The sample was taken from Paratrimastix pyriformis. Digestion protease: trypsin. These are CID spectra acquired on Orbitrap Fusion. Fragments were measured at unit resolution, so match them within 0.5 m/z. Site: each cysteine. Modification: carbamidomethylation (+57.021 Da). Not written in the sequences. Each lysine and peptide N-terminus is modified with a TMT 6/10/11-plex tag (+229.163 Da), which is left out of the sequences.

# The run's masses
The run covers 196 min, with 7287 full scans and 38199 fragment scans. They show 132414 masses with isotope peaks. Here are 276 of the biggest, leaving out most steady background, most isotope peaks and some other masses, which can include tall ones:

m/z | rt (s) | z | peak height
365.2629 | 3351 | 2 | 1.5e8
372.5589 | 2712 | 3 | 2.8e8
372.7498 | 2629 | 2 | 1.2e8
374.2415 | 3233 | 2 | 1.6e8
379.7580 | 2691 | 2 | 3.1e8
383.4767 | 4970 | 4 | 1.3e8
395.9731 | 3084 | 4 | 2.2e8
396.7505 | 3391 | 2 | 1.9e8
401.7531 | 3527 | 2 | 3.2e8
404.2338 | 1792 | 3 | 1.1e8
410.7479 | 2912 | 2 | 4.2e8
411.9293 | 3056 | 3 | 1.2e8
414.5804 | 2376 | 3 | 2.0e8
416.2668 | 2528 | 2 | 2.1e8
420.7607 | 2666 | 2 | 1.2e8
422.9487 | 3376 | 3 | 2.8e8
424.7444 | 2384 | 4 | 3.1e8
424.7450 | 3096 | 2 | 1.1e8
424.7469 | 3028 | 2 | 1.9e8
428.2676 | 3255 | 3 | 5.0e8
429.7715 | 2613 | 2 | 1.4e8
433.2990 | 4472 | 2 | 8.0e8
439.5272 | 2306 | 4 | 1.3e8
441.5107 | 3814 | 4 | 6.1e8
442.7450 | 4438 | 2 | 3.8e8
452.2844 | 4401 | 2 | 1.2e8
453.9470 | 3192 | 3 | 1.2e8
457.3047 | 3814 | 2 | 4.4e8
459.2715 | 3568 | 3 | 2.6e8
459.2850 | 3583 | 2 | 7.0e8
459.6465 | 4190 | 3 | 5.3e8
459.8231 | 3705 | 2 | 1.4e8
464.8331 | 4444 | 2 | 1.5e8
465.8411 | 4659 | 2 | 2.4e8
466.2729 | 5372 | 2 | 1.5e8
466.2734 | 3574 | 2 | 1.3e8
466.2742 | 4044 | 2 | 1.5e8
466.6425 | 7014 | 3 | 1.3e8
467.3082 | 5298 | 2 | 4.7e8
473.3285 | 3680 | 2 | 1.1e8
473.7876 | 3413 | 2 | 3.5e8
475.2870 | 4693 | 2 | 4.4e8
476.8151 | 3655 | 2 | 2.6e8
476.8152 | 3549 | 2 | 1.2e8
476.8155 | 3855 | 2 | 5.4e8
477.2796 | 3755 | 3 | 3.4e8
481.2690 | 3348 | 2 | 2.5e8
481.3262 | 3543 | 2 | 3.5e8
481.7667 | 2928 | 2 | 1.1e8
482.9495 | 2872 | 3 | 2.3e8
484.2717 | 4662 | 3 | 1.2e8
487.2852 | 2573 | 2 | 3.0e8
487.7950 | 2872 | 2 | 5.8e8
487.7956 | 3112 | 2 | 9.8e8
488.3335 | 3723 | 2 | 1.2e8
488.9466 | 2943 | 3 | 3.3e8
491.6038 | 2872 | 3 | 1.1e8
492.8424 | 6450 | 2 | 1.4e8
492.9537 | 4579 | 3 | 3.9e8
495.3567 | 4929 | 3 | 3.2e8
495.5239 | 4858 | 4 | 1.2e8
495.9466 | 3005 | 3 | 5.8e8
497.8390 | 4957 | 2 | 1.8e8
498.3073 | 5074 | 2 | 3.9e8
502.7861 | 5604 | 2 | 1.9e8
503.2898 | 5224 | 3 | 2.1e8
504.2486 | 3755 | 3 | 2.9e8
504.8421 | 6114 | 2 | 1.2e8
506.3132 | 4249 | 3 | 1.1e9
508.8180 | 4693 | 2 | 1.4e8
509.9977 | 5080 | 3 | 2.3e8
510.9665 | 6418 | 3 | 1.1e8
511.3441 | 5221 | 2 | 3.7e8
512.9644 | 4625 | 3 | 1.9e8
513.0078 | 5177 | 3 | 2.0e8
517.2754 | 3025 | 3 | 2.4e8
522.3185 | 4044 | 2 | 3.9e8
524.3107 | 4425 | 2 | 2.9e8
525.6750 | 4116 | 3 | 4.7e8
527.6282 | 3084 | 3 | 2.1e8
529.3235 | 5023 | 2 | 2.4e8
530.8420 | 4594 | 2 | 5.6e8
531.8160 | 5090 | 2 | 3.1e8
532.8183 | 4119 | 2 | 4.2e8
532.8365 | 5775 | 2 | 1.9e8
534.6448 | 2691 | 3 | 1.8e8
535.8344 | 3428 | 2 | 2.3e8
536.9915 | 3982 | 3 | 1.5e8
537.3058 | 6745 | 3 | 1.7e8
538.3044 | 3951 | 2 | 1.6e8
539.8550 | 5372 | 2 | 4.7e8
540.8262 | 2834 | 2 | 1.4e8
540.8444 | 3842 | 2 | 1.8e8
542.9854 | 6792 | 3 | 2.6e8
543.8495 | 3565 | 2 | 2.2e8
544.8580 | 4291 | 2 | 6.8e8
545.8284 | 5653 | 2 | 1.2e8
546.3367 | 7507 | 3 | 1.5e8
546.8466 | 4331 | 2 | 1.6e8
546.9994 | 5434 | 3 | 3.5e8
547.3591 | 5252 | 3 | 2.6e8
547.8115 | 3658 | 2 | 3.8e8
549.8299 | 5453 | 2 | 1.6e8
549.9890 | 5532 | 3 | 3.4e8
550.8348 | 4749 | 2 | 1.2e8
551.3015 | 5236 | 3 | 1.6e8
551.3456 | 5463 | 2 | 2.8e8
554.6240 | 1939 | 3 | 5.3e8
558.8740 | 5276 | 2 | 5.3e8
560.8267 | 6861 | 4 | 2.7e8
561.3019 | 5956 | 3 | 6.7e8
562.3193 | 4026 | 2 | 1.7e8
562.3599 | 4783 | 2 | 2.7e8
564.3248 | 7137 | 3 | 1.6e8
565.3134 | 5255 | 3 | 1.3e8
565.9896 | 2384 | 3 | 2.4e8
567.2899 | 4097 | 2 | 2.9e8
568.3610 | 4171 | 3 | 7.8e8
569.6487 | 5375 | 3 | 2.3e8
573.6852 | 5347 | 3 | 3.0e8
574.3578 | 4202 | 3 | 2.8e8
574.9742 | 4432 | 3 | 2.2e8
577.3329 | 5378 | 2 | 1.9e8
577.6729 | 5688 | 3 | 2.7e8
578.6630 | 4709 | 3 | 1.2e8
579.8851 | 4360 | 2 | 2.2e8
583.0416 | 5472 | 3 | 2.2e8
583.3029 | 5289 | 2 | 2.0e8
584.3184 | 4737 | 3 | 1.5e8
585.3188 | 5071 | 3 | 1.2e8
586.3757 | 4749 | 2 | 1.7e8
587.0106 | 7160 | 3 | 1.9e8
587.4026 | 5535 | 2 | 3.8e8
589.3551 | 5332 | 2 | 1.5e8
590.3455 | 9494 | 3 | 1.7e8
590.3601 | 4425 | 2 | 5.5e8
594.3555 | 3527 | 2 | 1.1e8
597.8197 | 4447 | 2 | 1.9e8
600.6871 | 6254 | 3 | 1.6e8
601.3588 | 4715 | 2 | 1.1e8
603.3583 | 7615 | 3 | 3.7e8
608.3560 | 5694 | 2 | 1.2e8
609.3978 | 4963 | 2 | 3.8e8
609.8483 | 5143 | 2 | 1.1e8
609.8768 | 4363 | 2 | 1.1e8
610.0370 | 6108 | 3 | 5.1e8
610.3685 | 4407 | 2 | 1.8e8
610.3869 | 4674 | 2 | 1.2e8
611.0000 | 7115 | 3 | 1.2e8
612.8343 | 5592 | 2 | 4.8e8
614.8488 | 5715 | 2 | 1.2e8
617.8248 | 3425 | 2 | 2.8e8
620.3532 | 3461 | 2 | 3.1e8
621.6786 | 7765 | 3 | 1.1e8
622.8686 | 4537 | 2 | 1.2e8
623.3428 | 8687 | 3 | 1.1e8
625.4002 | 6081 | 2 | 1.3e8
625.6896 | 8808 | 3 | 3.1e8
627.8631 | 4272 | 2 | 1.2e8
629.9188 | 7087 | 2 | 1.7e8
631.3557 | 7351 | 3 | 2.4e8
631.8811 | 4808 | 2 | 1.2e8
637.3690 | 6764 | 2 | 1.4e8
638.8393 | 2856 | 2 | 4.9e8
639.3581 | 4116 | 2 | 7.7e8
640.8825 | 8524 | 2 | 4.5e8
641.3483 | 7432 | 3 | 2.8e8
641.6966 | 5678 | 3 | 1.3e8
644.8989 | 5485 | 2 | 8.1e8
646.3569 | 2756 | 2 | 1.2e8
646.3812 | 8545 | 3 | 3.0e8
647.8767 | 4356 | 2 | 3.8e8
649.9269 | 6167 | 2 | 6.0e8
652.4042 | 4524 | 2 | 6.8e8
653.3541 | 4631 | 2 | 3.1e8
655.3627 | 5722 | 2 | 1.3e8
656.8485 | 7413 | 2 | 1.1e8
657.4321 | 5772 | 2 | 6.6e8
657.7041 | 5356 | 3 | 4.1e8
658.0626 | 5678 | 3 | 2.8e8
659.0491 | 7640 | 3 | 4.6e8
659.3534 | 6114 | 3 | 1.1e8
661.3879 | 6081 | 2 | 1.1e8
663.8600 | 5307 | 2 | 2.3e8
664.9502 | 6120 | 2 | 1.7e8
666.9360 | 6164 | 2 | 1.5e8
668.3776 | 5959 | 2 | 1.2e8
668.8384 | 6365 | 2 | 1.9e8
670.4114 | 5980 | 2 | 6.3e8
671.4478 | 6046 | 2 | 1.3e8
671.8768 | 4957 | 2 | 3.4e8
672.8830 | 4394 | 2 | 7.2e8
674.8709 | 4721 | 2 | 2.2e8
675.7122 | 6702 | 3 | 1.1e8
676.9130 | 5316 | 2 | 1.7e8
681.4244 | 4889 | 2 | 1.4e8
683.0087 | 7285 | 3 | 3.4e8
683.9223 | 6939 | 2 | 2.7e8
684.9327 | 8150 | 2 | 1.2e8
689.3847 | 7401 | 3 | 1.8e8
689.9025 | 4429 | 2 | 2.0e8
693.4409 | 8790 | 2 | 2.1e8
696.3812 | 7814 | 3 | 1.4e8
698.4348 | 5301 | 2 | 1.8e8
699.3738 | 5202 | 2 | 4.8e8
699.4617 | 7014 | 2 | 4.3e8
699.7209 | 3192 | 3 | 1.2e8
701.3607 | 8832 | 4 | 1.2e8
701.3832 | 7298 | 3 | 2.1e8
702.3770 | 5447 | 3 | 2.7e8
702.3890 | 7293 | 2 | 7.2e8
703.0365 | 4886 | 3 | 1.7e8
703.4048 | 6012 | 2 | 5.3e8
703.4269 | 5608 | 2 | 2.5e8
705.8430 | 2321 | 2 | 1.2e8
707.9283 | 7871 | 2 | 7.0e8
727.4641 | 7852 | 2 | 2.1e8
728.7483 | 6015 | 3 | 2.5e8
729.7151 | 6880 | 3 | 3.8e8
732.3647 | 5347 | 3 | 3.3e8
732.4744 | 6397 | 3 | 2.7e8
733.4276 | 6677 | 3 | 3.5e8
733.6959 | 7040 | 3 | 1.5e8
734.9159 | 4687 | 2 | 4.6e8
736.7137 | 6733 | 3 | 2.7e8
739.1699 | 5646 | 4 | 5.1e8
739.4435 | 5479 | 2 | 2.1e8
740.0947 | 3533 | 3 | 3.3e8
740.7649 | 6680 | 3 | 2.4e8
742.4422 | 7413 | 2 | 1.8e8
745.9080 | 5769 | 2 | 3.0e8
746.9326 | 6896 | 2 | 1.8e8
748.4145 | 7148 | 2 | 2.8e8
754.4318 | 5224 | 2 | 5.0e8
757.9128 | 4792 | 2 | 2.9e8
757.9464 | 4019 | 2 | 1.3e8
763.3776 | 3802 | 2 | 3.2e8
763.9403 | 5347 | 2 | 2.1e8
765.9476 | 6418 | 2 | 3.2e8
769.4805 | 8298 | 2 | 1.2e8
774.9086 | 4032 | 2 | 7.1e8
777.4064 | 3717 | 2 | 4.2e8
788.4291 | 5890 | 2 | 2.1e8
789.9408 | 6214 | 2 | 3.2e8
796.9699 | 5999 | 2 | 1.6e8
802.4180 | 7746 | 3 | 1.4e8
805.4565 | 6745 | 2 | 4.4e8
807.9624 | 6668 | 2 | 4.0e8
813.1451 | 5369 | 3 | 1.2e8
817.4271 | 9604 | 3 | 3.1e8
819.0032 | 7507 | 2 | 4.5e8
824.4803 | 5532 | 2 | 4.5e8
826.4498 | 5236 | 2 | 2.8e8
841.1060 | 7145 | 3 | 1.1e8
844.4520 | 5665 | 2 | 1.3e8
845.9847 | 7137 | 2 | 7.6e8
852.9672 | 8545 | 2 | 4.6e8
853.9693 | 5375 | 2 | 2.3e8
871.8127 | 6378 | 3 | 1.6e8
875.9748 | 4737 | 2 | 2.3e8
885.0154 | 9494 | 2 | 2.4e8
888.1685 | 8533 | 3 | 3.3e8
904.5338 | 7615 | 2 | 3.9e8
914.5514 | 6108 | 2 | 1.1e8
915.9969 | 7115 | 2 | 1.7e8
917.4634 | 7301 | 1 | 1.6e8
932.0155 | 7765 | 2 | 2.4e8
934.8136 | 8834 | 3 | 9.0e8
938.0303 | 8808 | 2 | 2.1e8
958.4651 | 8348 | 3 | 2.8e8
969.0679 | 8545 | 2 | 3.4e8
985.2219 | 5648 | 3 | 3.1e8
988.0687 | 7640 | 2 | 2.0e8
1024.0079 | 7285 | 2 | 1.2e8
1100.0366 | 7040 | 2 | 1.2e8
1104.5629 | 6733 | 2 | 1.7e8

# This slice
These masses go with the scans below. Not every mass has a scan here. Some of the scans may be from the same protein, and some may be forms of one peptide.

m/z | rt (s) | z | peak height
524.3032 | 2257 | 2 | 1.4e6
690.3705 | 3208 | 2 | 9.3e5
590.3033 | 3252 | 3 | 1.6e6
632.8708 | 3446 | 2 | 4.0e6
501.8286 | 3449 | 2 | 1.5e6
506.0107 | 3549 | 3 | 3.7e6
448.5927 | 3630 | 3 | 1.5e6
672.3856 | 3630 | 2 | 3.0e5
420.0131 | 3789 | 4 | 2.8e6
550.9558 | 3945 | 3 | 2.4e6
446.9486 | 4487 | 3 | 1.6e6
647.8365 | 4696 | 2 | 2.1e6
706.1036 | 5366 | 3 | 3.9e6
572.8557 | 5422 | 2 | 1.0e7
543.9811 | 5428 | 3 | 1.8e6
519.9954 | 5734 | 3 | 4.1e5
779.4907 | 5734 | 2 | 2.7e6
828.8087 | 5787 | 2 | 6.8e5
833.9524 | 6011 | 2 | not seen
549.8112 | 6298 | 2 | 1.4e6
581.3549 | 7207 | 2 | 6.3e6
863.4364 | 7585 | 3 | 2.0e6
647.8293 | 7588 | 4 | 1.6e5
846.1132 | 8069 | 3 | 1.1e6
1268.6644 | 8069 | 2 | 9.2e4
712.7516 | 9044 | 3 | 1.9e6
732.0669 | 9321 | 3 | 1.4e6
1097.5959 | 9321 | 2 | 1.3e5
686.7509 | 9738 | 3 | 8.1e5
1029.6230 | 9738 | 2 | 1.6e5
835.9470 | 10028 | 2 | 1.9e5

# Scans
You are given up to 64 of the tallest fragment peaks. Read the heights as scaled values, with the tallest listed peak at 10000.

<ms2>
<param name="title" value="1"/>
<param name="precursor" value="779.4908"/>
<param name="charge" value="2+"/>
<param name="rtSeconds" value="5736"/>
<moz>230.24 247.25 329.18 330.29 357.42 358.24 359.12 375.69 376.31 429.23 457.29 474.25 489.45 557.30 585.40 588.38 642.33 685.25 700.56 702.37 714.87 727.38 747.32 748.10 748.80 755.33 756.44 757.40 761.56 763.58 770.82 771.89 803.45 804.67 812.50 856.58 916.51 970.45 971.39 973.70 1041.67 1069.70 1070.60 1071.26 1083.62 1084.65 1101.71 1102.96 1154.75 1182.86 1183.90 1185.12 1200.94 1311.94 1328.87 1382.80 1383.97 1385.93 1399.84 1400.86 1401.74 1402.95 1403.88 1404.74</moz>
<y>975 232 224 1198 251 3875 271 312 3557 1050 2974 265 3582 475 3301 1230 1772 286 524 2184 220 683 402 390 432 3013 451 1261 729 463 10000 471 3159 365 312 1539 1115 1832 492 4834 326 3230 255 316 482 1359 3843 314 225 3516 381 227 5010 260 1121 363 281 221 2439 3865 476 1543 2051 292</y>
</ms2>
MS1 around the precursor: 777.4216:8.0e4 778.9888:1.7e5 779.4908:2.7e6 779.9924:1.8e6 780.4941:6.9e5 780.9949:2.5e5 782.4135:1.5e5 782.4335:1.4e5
Peptide matches:
* QVQGLTNVLK (99%)
Peak assignments:
- a1, 330.29
- b1, 358.24
- b1 13C, 359.12
- y1, 376.31
- a2, 429.23
- b2, 457.29
- y2, 489.45
- a3, 557.30
- b3, 585.40
- y3, 588.38
- b4, 642.33
- y4, 702.37
- b5, 755.33
- b5 13C, 756.44
- parent-H2O^2, 770.82
- y5, 803.45
- b6, 856.58
- y6, 916.51
- b7, 970.45
- b7 13C, 971.39
- y7, 973.70
- a8, 1041.67
- b8, 1069.70
- b8 13C, 1070.60
- y8-H2O, 1083.62
- y8-NH3, 1084.65
- y8, 1101.71
- a9, 1154.75
- b9, 1182.86
- y9, 1200.94

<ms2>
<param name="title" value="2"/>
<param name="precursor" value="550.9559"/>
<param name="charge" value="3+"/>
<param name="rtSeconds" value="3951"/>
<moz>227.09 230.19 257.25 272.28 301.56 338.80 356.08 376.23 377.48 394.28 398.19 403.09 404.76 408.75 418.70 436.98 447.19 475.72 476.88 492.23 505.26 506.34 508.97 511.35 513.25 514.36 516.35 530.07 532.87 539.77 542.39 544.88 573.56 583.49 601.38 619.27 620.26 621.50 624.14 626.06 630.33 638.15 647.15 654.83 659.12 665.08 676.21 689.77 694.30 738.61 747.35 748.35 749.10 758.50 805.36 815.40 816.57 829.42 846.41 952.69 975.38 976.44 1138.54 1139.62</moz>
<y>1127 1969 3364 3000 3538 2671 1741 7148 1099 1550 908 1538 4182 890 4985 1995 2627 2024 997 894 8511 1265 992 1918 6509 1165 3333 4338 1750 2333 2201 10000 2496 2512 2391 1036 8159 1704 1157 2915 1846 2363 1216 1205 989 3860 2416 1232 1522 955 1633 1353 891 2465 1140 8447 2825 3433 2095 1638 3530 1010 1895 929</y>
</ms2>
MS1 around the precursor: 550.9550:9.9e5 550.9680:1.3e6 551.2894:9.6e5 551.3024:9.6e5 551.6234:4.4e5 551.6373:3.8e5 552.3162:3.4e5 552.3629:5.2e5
Peptide matches:
* DFQPEEYHK (99%)
Peak assignments:
- y2^2, 257.25
- y1, 376.23
- y4-H2O^2, 394.28
- y4^2, 403.09
- b2, 492.23
- y2, 513.25
- y2 13C, 514.36
- y6^2, 516.35
- parent-H2O^3, 544.88
- b3, 620.26
- b8^2, 638.15
- y3, 676.21
- y4, 805.36
- b5, 846.41
- b6, 975.38
- b6 13C, 976.44
- b7, 1138.54
- b7 13C, 1139.62

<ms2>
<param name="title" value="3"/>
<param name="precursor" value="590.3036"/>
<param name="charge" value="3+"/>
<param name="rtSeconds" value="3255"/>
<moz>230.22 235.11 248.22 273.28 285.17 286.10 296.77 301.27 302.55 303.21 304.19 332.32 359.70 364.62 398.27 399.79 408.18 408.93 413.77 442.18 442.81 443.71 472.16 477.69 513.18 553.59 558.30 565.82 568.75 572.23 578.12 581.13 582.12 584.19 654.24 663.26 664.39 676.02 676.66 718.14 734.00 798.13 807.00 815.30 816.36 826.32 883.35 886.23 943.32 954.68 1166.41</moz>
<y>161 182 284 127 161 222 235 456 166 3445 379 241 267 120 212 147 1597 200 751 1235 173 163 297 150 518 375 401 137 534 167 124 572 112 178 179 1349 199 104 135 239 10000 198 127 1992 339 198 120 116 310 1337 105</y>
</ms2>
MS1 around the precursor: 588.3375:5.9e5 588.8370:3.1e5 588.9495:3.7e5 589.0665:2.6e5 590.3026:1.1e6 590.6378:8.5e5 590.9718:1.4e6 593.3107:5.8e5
Peptide matches:
* APPPAYGAPHYDQR (99%)
Peak assignments:
- y2-NH3, 286.10
- b1, 301.27
- y2, 303.21
- y5^2, 359.70
- b2, 398.27
- y6^2, 408.18
- b7^2, 442.18
- y8^2, 472.16
- y9^2, 553.59
- y4, 581.13
- y4 13C, 582.12
- b5, 663.26
- b5 13C, 664.39
- y5, 718.14
- b12^2, 734.00
- y6, 815.30
- y6 13C, 816.36
- y8, 943.32
- b8, 954.68

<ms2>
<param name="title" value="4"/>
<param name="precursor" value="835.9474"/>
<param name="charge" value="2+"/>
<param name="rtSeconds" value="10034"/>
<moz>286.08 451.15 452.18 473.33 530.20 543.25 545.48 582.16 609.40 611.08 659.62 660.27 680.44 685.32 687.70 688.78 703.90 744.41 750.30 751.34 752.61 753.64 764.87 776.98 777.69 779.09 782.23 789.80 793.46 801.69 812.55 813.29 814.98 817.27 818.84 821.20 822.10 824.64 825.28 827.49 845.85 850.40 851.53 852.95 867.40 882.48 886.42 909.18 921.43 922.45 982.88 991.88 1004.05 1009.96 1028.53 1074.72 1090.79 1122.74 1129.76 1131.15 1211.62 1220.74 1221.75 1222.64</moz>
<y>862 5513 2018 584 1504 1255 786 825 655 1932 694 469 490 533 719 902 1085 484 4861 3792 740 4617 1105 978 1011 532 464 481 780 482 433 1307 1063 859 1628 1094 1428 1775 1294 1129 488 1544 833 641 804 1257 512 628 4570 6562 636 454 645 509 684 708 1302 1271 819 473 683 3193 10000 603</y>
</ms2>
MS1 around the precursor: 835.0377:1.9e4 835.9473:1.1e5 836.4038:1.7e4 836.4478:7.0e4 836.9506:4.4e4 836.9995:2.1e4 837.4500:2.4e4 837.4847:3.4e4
Peptide matches:
* EIAPPLAPAMPGMF (90%)
Peak assignments:
- y4, 451.15
- y4 13C, 452.18
- b3, 543.25
- y5, 582.16
- y7, 750.30
- y8, 821.20
- b6, 850.40
- b6 13C, 851.53
- b7, 921.43
- b10, 1220.74

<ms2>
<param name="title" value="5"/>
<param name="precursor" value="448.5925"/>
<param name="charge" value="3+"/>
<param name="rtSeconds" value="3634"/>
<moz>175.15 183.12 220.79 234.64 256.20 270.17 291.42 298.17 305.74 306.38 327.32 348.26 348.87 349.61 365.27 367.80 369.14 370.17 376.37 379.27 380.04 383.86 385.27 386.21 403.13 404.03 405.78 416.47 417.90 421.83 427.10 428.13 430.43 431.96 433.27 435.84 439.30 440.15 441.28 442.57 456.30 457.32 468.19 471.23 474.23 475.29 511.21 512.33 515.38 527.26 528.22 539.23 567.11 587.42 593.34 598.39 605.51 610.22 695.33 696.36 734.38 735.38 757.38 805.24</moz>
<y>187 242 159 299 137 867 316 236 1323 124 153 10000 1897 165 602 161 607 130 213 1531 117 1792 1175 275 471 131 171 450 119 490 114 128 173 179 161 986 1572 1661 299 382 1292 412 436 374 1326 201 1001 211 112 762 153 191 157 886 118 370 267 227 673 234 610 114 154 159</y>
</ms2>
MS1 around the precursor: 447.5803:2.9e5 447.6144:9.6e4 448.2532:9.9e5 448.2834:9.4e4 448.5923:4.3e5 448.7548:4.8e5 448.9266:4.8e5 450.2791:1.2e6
Peptide matches:
* THAAFLAVER (99%)
Peak assignments:
- b2^2, 234.64
- b3^2, 270.17
- b4^2, 305.74
- b5^2, 379.27
- y3-H2O, 385.27
- b6^2, 435.84
- a2, 440.15
- y4-H2O, 456.30
- y4-H2O 13C, 457.32
- b2, 468.19
- b7^2, 471.23
- y4, 474.23
- y4 13C, 475.29
- a3, 511.21
- y5, 587.42
- b4, 610.22
- y6, 734.38
- y6 13C, 735.38

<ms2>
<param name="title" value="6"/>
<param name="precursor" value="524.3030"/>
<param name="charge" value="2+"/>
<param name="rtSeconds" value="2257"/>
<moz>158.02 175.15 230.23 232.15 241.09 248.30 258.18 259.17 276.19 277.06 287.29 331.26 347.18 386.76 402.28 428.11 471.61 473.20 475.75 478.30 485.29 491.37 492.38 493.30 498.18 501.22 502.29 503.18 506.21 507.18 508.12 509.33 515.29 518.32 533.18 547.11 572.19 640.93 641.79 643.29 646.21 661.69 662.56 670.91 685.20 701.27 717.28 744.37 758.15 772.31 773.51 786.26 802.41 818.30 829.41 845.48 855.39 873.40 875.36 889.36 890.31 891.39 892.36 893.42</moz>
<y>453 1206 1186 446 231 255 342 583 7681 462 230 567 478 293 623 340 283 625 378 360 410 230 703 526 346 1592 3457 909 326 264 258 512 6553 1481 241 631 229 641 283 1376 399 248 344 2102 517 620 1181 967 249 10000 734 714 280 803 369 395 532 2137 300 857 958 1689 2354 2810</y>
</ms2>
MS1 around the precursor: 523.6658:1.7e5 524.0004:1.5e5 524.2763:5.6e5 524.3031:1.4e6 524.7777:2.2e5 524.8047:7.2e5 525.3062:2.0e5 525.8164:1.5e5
Peptide matches:
* TAIQETR (85%)
Peak assignments:
- y1-NH3, 158.02
- y1, 175.15
- y2, 276.19
- b1, 331.26
- b2, 402.28
- y4, 533.18
- b4, 643.29
- y5, 646.21
- y6, 717.28
- a5, 744.37
- b5, 772.31
- b6-H2O, 855.39
- b6, 873.40

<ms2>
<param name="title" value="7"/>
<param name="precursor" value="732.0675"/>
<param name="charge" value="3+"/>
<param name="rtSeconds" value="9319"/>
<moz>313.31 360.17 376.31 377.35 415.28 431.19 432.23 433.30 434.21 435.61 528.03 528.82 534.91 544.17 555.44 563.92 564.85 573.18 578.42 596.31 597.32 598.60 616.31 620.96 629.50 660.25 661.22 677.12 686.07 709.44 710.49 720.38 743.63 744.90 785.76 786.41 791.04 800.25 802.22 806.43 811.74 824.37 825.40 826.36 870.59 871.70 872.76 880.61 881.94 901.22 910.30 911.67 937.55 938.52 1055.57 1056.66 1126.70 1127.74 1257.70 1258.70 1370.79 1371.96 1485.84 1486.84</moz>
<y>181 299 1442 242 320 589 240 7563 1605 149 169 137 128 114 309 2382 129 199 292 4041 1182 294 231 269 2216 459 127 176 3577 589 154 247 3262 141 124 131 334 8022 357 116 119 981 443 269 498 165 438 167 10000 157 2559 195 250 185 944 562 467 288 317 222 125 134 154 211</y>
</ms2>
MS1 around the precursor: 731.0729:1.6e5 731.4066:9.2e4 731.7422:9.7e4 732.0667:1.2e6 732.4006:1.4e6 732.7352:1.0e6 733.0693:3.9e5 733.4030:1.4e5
Peptide matches:
* IDDSPLGQAMLDLYGK (99%)
Peak assignments:
- y1, 376.31
- y1 13C, 377.35
- y2-H2O, 415.28
- y2, 433.30
- y2 13C, 434.21
- b9^2, 563.92
- y3-H2O, 578.42
- y3, 596.31
- y3 13C, 597.32
- b10^2, 629.50
- b4, 660.25
- b4 13C, 661.22
- b11^2, 686.07
- y4, 709.44
- y4 13C, 710.49
- b12^2, 743.63
- b13-H2O^2, 791.04
- b13^2, 800.25
- y5, 824.37
- y5 13C, 825.40
- b6, 870.59
- b6 13C, 871.70
- b14^2, 881.94
- b15^2, 910.30
- y6, 937.55
- y6 13C, 938.52
- b8, 1055.57
- b8 13C, 1056.66
- b9, 1126.70
- b9 13C, 1127.74
- b10, 1257.70
- b10 13C, 1258.70

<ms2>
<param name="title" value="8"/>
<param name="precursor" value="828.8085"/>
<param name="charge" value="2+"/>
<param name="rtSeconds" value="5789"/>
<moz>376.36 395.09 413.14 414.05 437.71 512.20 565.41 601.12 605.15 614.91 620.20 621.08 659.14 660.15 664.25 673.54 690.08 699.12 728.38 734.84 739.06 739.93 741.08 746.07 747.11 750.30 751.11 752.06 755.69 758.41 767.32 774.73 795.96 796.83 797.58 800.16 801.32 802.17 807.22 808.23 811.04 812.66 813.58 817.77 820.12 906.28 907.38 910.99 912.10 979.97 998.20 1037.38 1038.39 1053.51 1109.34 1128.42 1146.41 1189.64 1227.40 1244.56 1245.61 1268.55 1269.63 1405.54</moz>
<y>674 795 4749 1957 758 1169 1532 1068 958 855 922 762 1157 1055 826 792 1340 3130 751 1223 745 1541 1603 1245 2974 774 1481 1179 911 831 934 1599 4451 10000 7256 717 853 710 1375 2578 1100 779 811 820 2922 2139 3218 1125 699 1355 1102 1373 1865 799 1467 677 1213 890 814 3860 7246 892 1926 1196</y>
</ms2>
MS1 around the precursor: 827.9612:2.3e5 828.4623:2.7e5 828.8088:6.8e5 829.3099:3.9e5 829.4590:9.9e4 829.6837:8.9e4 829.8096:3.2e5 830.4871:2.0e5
Peptide matches: no peptide assigned

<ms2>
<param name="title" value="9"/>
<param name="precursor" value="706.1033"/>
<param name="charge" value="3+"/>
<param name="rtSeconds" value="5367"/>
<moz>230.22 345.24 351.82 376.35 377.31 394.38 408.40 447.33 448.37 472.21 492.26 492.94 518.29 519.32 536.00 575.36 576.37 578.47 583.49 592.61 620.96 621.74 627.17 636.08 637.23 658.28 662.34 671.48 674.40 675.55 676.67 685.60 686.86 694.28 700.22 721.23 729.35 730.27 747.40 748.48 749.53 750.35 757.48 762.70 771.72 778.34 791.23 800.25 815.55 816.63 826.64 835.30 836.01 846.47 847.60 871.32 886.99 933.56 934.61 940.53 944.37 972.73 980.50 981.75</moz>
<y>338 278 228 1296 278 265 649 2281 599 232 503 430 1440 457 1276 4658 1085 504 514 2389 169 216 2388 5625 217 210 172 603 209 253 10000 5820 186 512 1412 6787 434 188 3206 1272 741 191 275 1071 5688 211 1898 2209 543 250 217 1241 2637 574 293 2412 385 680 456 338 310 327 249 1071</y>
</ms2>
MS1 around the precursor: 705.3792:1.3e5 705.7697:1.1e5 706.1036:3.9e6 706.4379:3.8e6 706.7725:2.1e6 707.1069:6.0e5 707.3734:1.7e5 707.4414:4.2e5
Peptide matches:
* DKIPASLSVATGAAK (99%)
Peak assignments:
- b1, 345.24
- y1, 376.35
- y1 13C, 377.31
- y2, 447.33
- y2 13C, 448.37
- y3, 518.29
- y3 13C, 519.32
- b6^2, 536.00
- y4, 575.36
- y4 13C, 576.37
- b7^2, 592.61
- b8-H2O^2, 627.17
- b8^2, 636.08
- a2, 674.40
- y5 or b9-H2O^2, 676.67
- b9^2, 685.60
- parent-H2O^3, 700.22
- b10^2, 721.23
- y6, 747.40
- y6 13C, 748.48
- b11-H2O^2, 762.70
- b11^2, 771.72
- b12-H2O^2, 791.23
- b12^2, 800.25
- b3, 815.55
- b3 13C, 816.63
- b13^2, 835.30
- y7, 846.47
- y7 13C, 847.60
- b14^2, 871.32
- y8, 933.56
- y8 13C, 934.61

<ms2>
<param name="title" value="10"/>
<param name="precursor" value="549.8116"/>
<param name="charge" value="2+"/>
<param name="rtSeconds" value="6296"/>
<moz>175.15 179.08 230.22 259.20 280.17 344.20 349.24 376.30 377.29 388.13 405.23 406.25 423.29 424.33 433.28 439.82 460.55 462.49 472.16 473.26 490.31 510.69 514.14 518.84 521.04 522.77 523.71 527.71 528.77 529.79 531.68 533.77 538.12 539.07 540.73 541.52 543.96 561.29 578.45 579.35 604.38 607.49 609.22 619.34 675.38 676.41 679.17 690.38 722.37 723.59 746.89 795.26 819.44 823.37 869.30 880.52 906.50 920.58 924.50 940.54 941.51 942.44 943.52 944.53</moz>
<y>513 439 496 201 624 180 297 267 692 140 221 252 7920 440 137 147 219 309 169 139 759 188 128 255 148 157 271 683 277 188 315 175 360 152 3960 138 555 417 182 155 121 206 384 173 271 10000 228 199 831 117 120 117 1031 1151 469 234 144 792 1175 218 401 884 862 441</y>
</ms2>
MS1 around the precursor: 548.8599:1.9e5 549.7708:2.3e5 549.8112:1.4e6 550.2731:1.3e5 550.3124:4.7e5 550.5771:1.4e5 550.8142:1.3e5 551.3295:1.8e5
Peptide matches:
* FLADFTR (99%)
Peak assignments:
- y1, 175.15
- y2-NH3, 259.20
- a1, 349.24
- b1, 377.29
- y3-H2O, 405.23
- y3-NH3, 406.25
- y3, 423.29
- y3 13C, 424.33
- b2, 490.31
- y4, 538.12
- y4 13C, 539.07
- parent-H2O^2, 540.73
- b3, 561.29
- y5, 609.22
- b4, 676.41
- y6, 722.37
- b5, 823.37
- b6, 924.50

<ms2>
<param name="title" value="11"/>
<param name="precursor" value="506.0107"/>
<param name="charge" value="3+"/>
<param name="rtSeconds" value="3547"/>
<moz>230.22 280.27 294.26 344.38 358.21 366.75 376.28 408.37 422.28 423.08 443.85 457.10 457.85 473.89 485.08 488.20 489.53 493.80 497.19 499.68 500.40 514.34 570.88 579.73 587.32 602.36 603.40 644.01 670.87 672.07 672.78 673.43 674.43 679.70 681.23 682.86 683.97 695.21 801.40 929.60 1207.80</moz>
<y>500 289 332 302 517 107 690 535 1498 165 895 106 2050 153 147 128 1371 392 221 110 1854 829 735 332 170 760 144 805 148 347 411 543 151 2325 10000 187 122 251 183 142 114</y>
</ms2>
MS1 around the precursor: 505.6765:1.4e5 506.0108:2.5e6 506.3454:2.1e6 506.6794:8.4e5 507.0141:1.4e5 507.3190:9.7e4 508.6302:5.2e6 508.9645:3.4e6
Peptide matches:
* KQQALLK (99%)
Peak assignments:
- b1^2, 294.26
- y1, 376.28
- b3^2, 422.28
- b4^2, 457.85
- y2, 489.53
- parent-H2O^3, 500.40
- b5^2, 514.34
- b6^2, 570.88
- y3, 602.36
- y3 13C, 603.40
- y4, 673.43
- y4 13C, 674.43
- y6, 929.60

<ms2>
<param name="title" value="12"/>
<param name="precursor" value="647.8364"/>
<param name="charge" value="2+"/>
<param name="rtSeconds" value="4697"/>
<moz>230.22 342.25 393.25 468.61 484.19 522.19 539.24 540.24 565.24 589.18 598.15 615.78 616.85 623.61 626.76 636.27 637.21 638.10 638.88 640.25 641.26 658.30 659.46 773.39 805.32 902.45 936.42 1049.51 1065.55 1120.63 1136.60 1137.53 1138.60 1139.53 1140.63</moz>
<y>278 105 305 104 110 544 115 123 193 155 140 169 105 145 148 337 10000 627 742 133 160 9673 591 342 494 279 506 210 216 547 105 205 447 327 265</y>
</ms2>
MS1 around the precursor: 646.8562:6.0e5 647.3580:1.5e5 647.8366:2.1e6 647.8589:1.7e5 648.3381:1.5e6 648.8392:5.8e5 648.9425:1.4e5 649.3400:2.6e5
Peptide matches:
* YEDPAMLAR (99%)
Peak assignments:
- b1, 393.25
- b2, 522.19
- b3, 637.21
- b3 13C, 638.10
- parent-H2O^2, 638.88
- y6, 658.30
- y6 13C, 659.46
- y7, 773.39
- b5, 805.32
- y8, 902.45
- b6, 936.42
- b7, 1049.51
- b8, 1120.63

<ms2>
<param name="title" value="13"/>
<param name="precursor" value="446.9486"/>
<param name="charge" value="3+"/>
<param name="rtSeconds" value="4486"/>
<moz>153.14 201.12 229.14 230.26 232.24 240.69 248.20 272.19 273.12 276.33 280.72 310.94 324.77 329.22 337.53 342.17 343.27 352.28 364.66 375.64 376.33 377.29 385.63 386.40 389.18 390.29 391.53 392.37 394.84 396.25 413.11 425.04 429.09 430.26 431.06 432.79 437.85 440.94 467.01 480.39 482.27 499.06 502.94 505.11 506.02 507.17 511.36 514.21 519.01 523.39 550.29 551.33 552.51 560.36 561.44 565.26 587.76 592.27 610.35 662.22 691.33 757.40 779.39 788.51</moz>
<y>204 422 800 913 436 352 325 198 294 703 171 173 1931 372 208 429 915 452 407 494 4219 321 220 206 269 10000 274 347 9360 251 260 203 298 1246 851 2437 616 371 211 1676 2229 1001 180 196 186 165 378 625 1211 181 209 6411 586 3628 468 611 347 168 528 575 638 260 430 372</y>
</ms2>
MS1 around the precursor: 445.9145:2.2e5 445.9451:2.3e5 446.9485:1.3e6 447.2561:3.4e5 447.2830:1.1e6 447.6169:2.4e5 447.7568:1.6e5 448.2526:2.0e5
Peptide matches:
* LHAPMLAK (99%)
Peak assignments:
- b4^2, 324.77
- b1, 343.27
- y1, 376.33
- y1 13C, 377.29
- b5^2, 390.29
- y5^2, 394.84
- y6^2 or y2-NH3, 430.26
- b2, 480.39
- b7^2, 482.27
- y7^2, 499.06
- b3, 551.33
- b3 13C, 552.51
- y3, 560.36
- y3 13C, 561.44
- b5, 779.39
- y5, 788.51

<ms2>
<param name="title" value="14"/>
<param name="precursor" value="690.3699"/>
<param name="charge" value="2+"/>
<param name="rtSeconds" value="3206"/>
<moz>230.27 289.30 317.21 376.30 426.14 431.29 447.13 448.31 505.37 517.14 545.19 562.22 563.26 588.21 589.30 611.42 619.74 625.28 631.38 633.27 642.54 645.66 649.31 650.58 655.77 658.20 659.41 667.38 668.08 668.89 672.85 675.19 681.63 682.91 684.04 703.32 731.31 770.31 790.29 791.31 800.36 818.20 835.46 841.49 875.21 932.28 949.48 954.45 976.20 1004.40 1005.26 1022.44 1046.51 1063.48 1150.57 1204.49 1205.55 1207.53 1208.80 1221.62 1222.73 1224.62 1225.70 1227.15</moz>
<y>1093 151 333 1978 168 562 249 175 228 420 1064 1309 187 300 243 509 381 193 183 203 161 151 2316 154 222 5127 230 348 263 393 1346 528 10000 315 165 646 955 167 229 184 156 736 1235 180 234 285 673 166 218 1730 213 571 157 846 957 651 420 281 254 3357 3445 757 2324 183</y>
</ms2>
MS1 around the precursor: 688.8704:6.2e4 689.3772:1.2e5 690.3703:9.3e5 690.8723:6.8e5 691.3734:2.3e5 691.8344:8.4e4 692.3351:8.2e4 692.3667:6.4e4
Peptide matches:
* SNNWSGEK (99%)
Peak assignments:
- b1, 317.21
- y1, 376.30
- b2, 431.29
- y2, 505.37
- b3, 545.19
- y3, 562.22
- y3 13C, 563.26
- y4, 649.31
- parent-H2O^2, 681.63
- a4, 703.32
- b4, 731.31
- a5, 790.29
- b5-H2O, 800.36
- b5, 818.20
- y5, 835.46
- y6, 949.48
- b7, 1004.40
- b7 13C, 1005.26
- y7, 1063.48

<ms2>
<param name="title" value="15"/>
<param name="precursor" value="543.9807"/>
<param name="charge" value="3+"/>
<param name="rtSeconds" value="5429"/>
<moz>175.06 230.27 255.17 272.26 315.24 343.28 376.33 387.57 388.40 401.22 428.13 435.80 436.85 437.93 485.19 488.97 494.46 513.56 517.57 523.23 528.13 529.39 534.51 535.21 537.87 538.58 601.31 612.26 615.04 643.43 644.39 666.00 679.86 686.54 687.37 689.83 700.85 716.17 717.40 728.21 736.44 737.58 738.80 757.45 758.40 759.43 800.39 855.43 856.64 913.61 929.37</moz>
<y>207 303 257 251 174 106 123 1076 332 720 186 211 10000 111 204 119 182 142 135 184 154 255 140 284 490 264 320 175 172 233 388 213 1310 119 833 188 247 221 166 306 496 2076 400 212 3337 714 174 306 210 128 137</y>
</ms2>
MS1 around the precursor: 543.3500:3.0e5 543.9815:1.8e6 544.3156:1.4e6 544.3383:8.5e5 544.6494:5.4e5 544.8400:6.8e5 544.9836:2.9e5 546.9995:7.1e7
Peptide matches:
* LWNDGWKPR (95%)
Peak assignments:
- y1, 175.06
- y2-NH3, 255.17
- y2, 272.26
- y5^2, 436.85
- b2, 529.39
- b3, 643.43
- y8^2, 644.39
- b7^2, 679.86
- b4, 758.40
- b4 13C, 759.43

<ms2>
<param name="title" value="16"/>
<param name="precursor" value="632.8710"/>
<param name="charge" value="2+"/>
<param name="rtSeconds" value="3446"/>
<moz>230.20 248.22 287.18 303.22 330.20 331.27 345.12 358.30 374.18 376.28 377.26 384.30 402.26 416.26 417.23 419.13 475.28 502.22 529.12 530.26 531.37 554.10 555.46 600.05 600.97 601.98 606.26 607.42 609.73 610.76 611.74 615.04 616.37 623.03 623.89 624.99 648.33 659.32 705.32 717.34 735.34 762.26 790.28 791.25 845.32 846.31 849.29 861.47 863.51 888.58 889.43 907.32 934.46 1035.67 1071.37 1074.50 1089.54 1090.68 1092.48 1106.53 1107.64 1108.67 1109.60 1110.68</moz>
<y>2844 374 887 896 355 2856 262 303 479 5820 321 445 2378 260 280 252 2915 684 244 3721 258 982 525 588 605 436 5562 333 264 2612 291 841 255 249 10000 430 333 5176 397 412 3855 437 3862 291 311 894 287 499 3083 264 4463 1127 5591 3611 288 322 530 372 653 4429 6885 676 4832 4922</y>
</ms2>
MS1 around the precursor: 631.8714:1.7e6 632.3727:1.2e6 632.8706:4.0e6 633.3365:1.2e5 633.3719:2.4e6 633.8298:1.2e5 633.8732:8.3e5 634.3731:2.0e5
Peptide matches:
* TAQEMVK (99%)
Peak assignments:
- a1, 303.22
- b1, 331.27
- y1-H2O, 358.30
- a2, 374.18
- y1, 376.28
- y1 13C, 377.26
- b2-H2O, 384.30
- b2, 402.26
- y2, 475.28
- a3, 502.22
- b3, 530.26
- b3 13C, 531.37
- y3, 606.26
- y3 13C, 607.42
- parent-H2O^2, 623.89
- b4, 659.32
- y4-H2O, 717.34
- y4, 735.34
- b5, 790.28
- b5 13C, 791.25
- a6, 861.47
- y5, 863.51
- b6, 889.43
- y6, 934.46

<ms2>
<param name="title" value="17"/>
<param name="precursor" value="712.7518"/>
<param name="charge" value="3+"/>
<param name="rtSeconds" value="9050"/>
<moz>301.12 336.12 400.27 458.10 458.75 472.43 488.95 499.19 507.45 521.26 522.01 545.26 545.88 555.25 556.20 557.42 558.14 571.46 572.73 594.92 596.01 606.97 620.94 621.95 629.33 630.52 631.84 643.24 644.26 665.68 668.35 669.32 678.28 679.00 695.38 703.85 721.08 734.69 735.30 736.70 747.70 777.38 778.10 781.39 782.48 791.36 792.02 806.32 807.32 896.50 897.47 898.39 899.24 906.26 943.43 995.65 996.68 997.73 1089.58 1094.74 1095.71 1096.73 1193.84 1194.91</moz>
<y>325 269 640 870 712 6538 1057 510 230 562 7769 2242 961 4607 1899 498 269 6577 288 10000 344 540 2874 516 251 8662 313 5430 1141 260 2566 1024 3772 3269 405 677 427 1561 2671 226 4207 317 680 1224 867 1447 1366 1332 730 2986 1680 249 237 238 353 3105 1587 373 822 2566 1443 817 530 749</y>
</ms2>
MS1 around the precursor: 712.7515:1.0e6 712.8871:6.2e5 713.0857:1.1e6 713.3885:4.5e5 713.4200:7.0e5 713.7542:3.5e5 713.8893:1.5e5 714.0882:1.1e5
Peptide matches:
* GQLDYHVVVDLLPLVAR (99%)
Peak assignments:
- y4, 458.10
- b6^2, 472.43
- b7^2, 522.01
- y5, 555.25
- y5 13C, 556.20
- b8^2, 571.46
- b9^2, 620.94
- b4, 643.24
- b4 13C, 644.26
- y6, 668.35
- y6 13C, 669.32
- b10^2, 678.28
- b11^2, 735.30
- y13^2, 747.70
- y7, 781.39
- b12^2, 791.36
- b5, 806.32
- b5 13C, 807.32
- y8, 896.50
- y8 13C, 897.47
- b6, 943.43
- y9, 995.65
- y9 13C, 996.68
- y10, 1094.74
- y10 13C, 1095.71

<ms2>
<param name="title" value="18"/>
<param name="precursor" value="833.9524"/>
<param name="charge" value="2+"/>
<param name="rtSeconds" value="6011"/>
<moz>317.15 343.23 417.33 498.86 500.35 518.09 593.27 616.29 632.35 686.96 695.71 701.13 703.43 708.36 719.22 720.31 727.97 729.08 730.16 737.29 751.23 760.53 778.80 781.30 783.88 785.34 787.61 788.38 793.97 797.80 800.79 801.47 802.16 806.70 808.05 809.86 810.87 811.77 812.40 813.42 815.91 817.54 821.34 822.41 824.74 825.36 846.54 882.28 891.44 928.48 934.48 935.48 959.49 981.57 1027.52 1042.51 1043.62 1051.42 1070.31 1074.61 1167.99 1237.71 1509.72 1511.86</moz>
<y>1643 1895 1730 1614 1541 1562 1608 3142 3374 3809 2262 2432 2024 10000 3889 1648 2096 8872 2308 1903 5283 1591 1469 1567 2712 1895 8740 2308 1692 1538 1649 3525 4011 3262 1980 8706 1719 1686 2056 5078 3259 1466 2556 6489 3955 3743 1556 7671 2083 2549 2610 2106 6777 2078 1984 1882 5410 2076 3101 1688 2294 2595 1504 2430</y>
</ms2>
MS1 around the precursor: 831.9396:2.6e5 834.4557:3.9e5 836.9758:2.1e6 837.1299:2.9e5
Peptide matches:
* SIYDLNLATGQSR (80%)
Peak assignments:
- b1, 317.15
- b3, 593.27
- b4, 708.36
- b5, 821.34
- parent-H2O^2, 824.74
- y8, 846.54
- y9, 959.49
- y10, 1074.61
- y11, 1237.71

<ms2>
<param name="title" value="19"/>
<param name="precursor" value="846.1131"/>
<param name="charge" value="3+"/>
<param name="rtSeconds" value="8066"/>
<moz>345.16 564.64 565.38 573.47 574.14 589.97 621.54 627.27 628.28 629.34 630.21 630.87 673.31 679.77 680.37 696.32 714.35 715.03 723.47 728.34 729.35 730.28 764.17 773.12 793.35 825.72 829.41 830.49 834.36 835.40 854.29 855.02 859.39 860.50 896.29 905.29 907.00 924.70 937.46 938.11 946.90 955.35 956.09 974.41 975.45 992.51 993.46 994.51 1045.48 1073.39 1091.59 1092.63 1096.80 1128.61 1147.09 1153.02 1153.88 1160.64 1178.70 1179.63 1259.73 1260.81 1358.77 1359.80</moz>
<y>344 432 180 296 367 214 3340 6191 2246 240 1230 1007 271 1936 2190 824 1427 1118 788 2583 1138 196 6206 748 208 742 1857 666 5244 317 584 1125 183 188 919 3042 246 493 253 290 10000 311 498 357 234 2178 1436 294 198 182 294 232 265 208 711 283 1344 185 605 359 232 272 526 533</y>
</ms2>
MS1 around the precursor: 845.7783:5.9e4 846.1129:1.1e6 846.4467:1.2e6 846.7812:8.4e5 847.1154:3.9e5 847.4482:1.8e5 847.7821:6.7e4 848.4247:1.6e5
Peptide matches:
* VSEQWGETLVSVYTTPGQIGR (99%)
Peak assignments:
- y3, 345.16
- y11^2, 589.97
- y6, 627.27
- y6 13C, 628.28
- y12-H2O^2 or b9^2, 630.21
- b4, 673.31
- b10^2, 679.77
- y13^2, 696.32
- b11-H2O^2, 714.35
- b11^2, 723.47
- y7, 728.34
- y7 13C, 729.35
- b12-H2O^2, 764.17
- b12^2, 773.12
- y8, 829.41
- y8 13C, 830.49
- b5, 859.39
- b14^2, 905.29
- b15-H2O^2, 946.90
- y9-H2O, 974.41
- y9, 992.51
- y9 13C, 993.46
- b7, 1045.48
- y10, 1091.59
- y10 13C, 1092.63
- b18^2, 1096.80
- b8-H2O, 1128.61
- b19^2, 1153.02
- y11, 1178.70
- y11 13C, 1179.63
- b10, 1358.77
- b10 13C, 1359.80

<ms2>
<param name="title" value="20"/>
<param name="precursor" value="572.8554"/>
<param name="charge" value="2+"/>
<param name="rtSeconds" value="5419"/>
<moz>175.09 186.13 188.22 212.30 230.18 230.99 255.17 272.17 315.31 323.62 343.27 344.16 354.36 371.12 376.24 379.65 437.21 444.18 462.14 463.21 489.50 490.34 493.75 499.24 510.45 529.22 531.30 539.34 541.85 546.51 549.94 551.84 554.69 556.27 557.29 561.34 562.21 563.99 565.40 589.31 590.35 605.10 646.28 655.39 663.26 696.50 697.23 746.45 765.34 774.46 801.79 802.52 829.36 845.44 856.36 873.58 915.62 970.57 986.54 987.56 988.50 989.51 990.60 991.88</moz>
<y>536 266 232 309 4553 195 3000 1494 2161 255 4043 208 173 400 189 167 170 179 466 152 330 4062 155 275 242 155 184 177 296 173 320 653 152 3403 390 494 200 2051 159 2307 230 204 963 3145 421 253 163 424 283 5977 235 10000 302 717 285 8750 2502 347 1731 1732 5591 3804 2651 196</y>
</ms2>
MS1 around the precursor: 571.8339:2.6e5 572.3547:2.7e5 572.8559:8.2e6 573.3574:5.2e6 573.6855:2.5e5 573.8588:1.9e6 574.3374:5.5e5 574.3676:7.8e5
Peptide matches:
* LFVGQVPR (99%)
Peak assignments:
- y1, 175.09
- y2-NH3, 255.17
- y2, 272.17
- a1, 315.31
- b1, 343.27
- y3, 371.12
- b2, 490.34
- y4, 499.24
- y5, 556.27
- y5 13C, 557.29
- a3, 561.34
- parent-H2O^2, 563.99
- b3, 589.31
- b3 13C, 590.35
- b4, 646.28
- y6, 655.39
- a5, 746.45
- b5, 774.46
- y7, 802.52
- b6, 873.58
- b7, 970.57

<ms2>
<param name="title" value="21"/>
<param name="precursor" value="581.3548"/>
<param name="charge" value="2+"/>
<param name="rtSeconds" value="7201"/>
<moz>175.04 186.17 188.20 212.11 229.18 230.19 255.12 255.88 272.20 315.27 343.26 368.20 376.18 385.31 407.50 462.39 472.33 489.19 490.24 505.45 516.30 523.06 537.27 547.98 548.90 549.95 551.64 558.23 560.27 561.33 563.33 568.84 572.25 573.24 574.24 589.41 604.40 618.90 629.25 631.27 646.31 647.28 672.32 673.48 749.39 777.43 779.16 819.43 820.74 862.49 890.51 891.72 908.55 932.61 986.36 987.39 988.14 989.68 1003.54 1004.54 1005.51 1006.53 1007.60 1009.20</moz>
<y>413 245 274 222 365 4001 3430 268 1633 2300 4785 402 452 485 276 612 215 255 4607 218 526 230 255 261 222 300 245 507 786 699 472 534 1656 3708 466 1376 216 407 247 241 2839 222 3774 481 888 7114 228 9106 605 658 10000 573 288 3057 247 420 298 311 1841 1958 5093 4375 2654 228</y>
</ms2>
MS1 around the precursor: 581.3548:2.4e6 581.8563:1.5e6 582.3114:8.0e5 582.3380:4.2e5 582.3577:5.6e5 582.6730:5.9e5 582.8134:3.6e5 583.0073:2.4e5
Peptide matches:
* LFVGMLPR (99%)
Peak assignments:
- y1, 175.04
- y2-NH3, 255.12
- y2, 272.20
- a1, 315.27
- b1, 343.26
- y3-NH3, 368.20
- y3, 385.31
- a2, 462.39
- b2-H2O, 472.33
- b2, 490.24
- y4, 516.30
- parent-H2O^2, 572.25
- y5, 573.24
- y5 13C, 574.24
- b3, 589.41
- b4, 646.31
- b4 13C, 647.28
- y6, 672.32
- y6 13C, 673.48
- a5, 749.39
- b5, 777.43
- y7, 819.43
- a6, 862.49
- b6, 890.51

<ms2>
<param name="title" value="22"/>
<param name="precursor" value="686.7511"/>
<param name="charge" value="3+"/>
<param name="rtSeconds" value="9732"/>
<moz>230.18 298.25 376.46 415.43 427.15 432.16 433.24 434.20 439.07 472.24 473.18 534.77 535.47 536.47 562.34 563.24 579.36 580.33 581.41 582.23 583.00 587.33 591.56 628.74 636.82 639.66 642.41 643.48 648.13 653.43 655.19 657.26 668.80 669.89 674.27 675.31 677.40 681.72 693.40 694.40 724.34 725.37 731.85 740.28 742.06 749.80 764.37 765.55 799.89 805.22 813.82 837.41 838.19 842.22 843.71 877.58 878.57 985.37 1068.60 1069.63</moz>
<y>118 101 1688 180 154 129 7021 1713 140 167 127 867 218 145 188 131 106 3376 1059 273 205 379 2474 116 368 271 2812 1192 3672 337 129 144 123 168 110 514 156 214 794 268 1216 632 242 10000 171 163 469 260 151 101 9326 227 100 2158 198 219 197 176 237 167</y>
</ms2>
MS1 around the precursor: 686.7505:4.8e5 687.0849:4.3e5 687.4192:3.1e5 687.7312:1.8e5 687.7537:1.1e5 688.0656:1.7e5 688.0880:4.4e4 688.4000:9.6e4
Peptide matches:
* ELGLPSNQILALFGK (99%)
Peak assignments:
- y2, 433.24
- y2 13C, 434.20
- b8^2, 534.77
- y3, 580.33
- y3 13C, 581.41
- b9^2, 591.56
- b4, 642.41
- b4 13C, 643.48
- b10^2, 648.13
- y4, 693.40
- y4 13C, 694.40
- b12^2, 740.28
- y5, 764.37
- b13^2, 813.82
- b14^2, 842.22
- y6, 877.58
- b8, 1068.60
- b8 13C, 1069.63

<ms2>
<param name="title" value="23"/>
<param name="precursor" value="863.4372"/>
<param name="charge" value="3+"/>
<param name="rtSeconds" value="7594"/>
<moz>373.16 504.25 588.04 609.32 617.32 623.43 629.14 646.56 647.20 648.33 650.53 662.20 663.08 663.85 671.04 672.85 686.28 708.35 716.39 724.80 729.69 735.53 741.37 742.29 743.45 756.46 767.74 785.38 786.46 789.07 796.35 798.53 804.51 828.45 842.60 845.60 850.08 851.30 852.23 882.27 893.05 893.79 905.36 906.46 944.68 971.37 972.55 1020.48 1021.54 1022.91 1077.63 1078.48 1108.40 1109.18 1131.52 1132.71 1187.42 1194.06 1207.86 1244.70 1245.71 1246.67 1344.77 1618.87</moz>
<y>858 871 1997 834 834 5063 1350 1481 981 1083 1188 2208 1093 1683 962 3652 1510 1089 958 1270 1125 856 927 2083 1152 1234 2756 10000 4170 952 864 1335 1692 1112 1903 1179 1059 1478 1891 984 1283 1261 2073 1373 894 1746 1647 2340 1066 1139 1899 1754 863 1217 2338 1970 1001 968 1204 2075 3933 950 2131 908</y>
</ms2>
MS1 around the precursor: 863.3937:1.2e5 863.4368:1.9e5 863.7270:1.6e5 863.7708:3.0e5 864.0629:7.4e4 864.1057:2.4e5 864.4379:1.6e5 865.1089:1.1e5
Peptide matches:
* DGQVLYDGPAVLCWPAGTFHR (99%)
Peak assignments:
- y5, 617.32
- b4, 629.14
- y12^2, 708.35
- b12^2 or y19^3, 729.69
- b5, 742.29
- b5 13C, 743.45
- y13^2, 756.46
- y7, 785.38
- y7 13C, 786.46
- y15^2, 842.60
- b6, 905.36
- b6 13C, 906.46
- y8, 971.37
- b7, 1020.48
- b7 13C, 1021.54
- b8, 1077.63
- y9, 1131.52
- y9 13C, 1132.71
- b20^2, 1207.86
- y10, 1244.70
- b10, 1245.71
- b10 13C, 1246.67
- b11, 1344.77

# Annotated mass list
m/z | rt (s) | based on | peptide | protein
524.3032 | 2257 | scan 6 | TAIQETR | Aminopeptidase M1-D (A0ABQ8UFP6)
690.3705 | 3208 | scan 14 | SNNWSGEK | E3 ubiquitin-protein ligase RGLG3 (A0ABQ8UW09)
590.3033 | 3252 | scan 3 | APPPAYGAPHYDQR | 5'-3' exoribonuclease 2 (A0ABQ8UNX3)
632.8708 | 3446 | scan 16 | TAQEMVK | Uncharacterized protein (A0ABQ8UCP0)
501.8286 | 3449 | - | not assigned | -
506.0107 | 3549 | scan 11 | KQQALLK | RNA cytidine acetyltransferase (A0ABQ8UV75)
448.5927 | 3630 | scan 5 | THAAFLAVER | glucose-6-phosphate 1-epimerase (A0ABQ8UCI7)
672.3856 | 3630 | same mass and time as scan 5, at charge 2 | THAAFLAVER | glucose-6-phosphate 1-epimerase (A0ABQ8UCI7)
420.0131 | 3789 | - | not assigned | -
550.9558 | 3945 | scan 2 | DFQPEEYHK | glucose-6-phosphate 1-epimerase (A0ABQ8UCI7)
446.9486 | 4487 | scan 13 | LHAPMLAK | Aminopeptidase M1-D (A0ABQ8UFP6)
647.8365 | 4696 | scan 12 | YEDPAMLAR | Aminopeptidase M1-D (A0ABQ8UFP6)
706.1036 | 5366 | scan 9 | DKIPASLSVATGAAK | RNA cytidine acetyltransferase (A0ABQ8UV75)
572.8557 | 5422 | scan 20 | LFVGQVPR | RNA-binding protein BRN1 (A0ABQ8U4S7)
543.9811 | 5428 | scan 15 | LWNDGWKPR | 5'-3' exoribonuclease 2 (A0ABQ8UNX3)
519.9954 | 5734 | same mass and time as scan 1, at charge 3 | QVQGLTNVLK | Uncharacterized protein (A0ABQ8UCP0)
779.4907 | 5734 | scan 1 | QVQGLTNVLK | Uncharacterized protein (A0ABQ8UCP0)
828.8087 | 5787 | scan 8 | not assigned | -
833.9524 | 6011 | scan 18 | SIYDLNLATGQSR (uncertain) | Uncharacterized protein (A0ABQ8U8M2), if the peptide is right
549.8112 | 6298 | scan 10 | FLADFTR | Aminopeptidase M1-D (A0ABQ8UFP6)
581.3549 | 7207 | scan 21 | LFVGMLPR | RNA-binding protein BRN1 (A0ABQ8U4S7)
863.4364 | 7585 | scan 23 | DGQVLYDGPAVLCWPAGTFHR | Uncharacterized protein (A0ABQ8U8M2)
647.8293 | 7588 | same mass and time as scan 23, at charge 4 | DGQVLYDGPAVLCWPAGTFHR | Uncharacterized protein (A0ABQ8U8M2)
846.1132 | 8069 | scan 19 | VSEQWGETLVSVYTTPGQIGR | Aminopeptidase M1-D (A0ABQ8UFP6)
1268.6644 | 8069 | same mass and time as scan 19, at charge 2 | VSEQWGETLVSVYTTPGQIGR | Aminopeptidase M1-D (A0ABQ8UFP6)
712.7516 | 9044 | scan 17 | GQLDYHVVVDLLPLVAR | RNA cytidine acetyltransferase (A0ABQ8UV75)
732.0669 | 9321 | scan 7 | IDDSPLGQAMLDLYGK | 5'-3' exoribonuclease 2 (A0ABQ8UNX3)
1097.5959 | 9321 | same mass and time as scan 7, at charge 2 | IDDSPLGQAMLDLYGK | 5'-3' exoribonuclease 2 (A0ABQ8UNX3)
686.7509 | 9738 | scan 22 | ELGLPSNQILALFGK | RNA cytidine acetyltransferase (A0ABQ8UV75)
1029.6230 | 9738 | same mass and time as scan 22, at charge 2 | ELGLPSNQILALFGK | RNA cytidine acetyltransferase (A0ABQ8UV75)
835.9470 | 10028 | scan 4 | EIAPPLAPAMPGMF | E3 ubiquitin-protein ligase RGLG3 (A0ABQ8UW09)

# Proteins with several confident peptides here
- Scans 1 and 16: 2 peptides of Uncharacterized protein (PAPYR_8745, A0ABQ8UCP0). These scans cover residues 11-20 and 138-144 of its 596 residues.
- Scans 2 and 5: 2 peptides of glucose-6-phosphate 1-epimerase (PAPYR_7627, A0ABQ8UCI7). These scans cover residues 237-246 and 267-275 of its 304 residues.
- Scans 3, 7 and 15: 3 peptides of 5'-3' exoribonuclease 2 (PAPYR_5818, A0ABQ8UNX3). These scans cover residues 826-834, 1005-1020 and 1318-1331 of its 1527 residues.
- Scans 4 and 14: 2 peptides of E3 ubiquitin-protein ligase RGLG3 (PAPYR_2796, A0ABQ8UW09). These scans cover residues 49-56 and 326-339 of its 339 residues.
- Scans 6, 10, 12, 13 and 19: 5 peptides of Aminopeptidase M1-D (PAPYR_6207, A0ABQ8UFP6). These scans cover residues 268-288, 302-308, 590-606 and 707-713 of its 1061 residues.
- Scans 9, 11, 17 and 22: 4 peptides of RNA cytidine acetyltransferase (PAPYR_795, A0ABQ8UV75). These scans cover residues 207-223, 258-272, 334-340 and 365-379 of its 445 residues.
- Scans 20 and 21: 2 peptides of RNA-binding protein BRN1 (PAPYR_11762, A0ABQ8U4S7). These scans cover residues 13-20 and 101-108 of its 453 residues.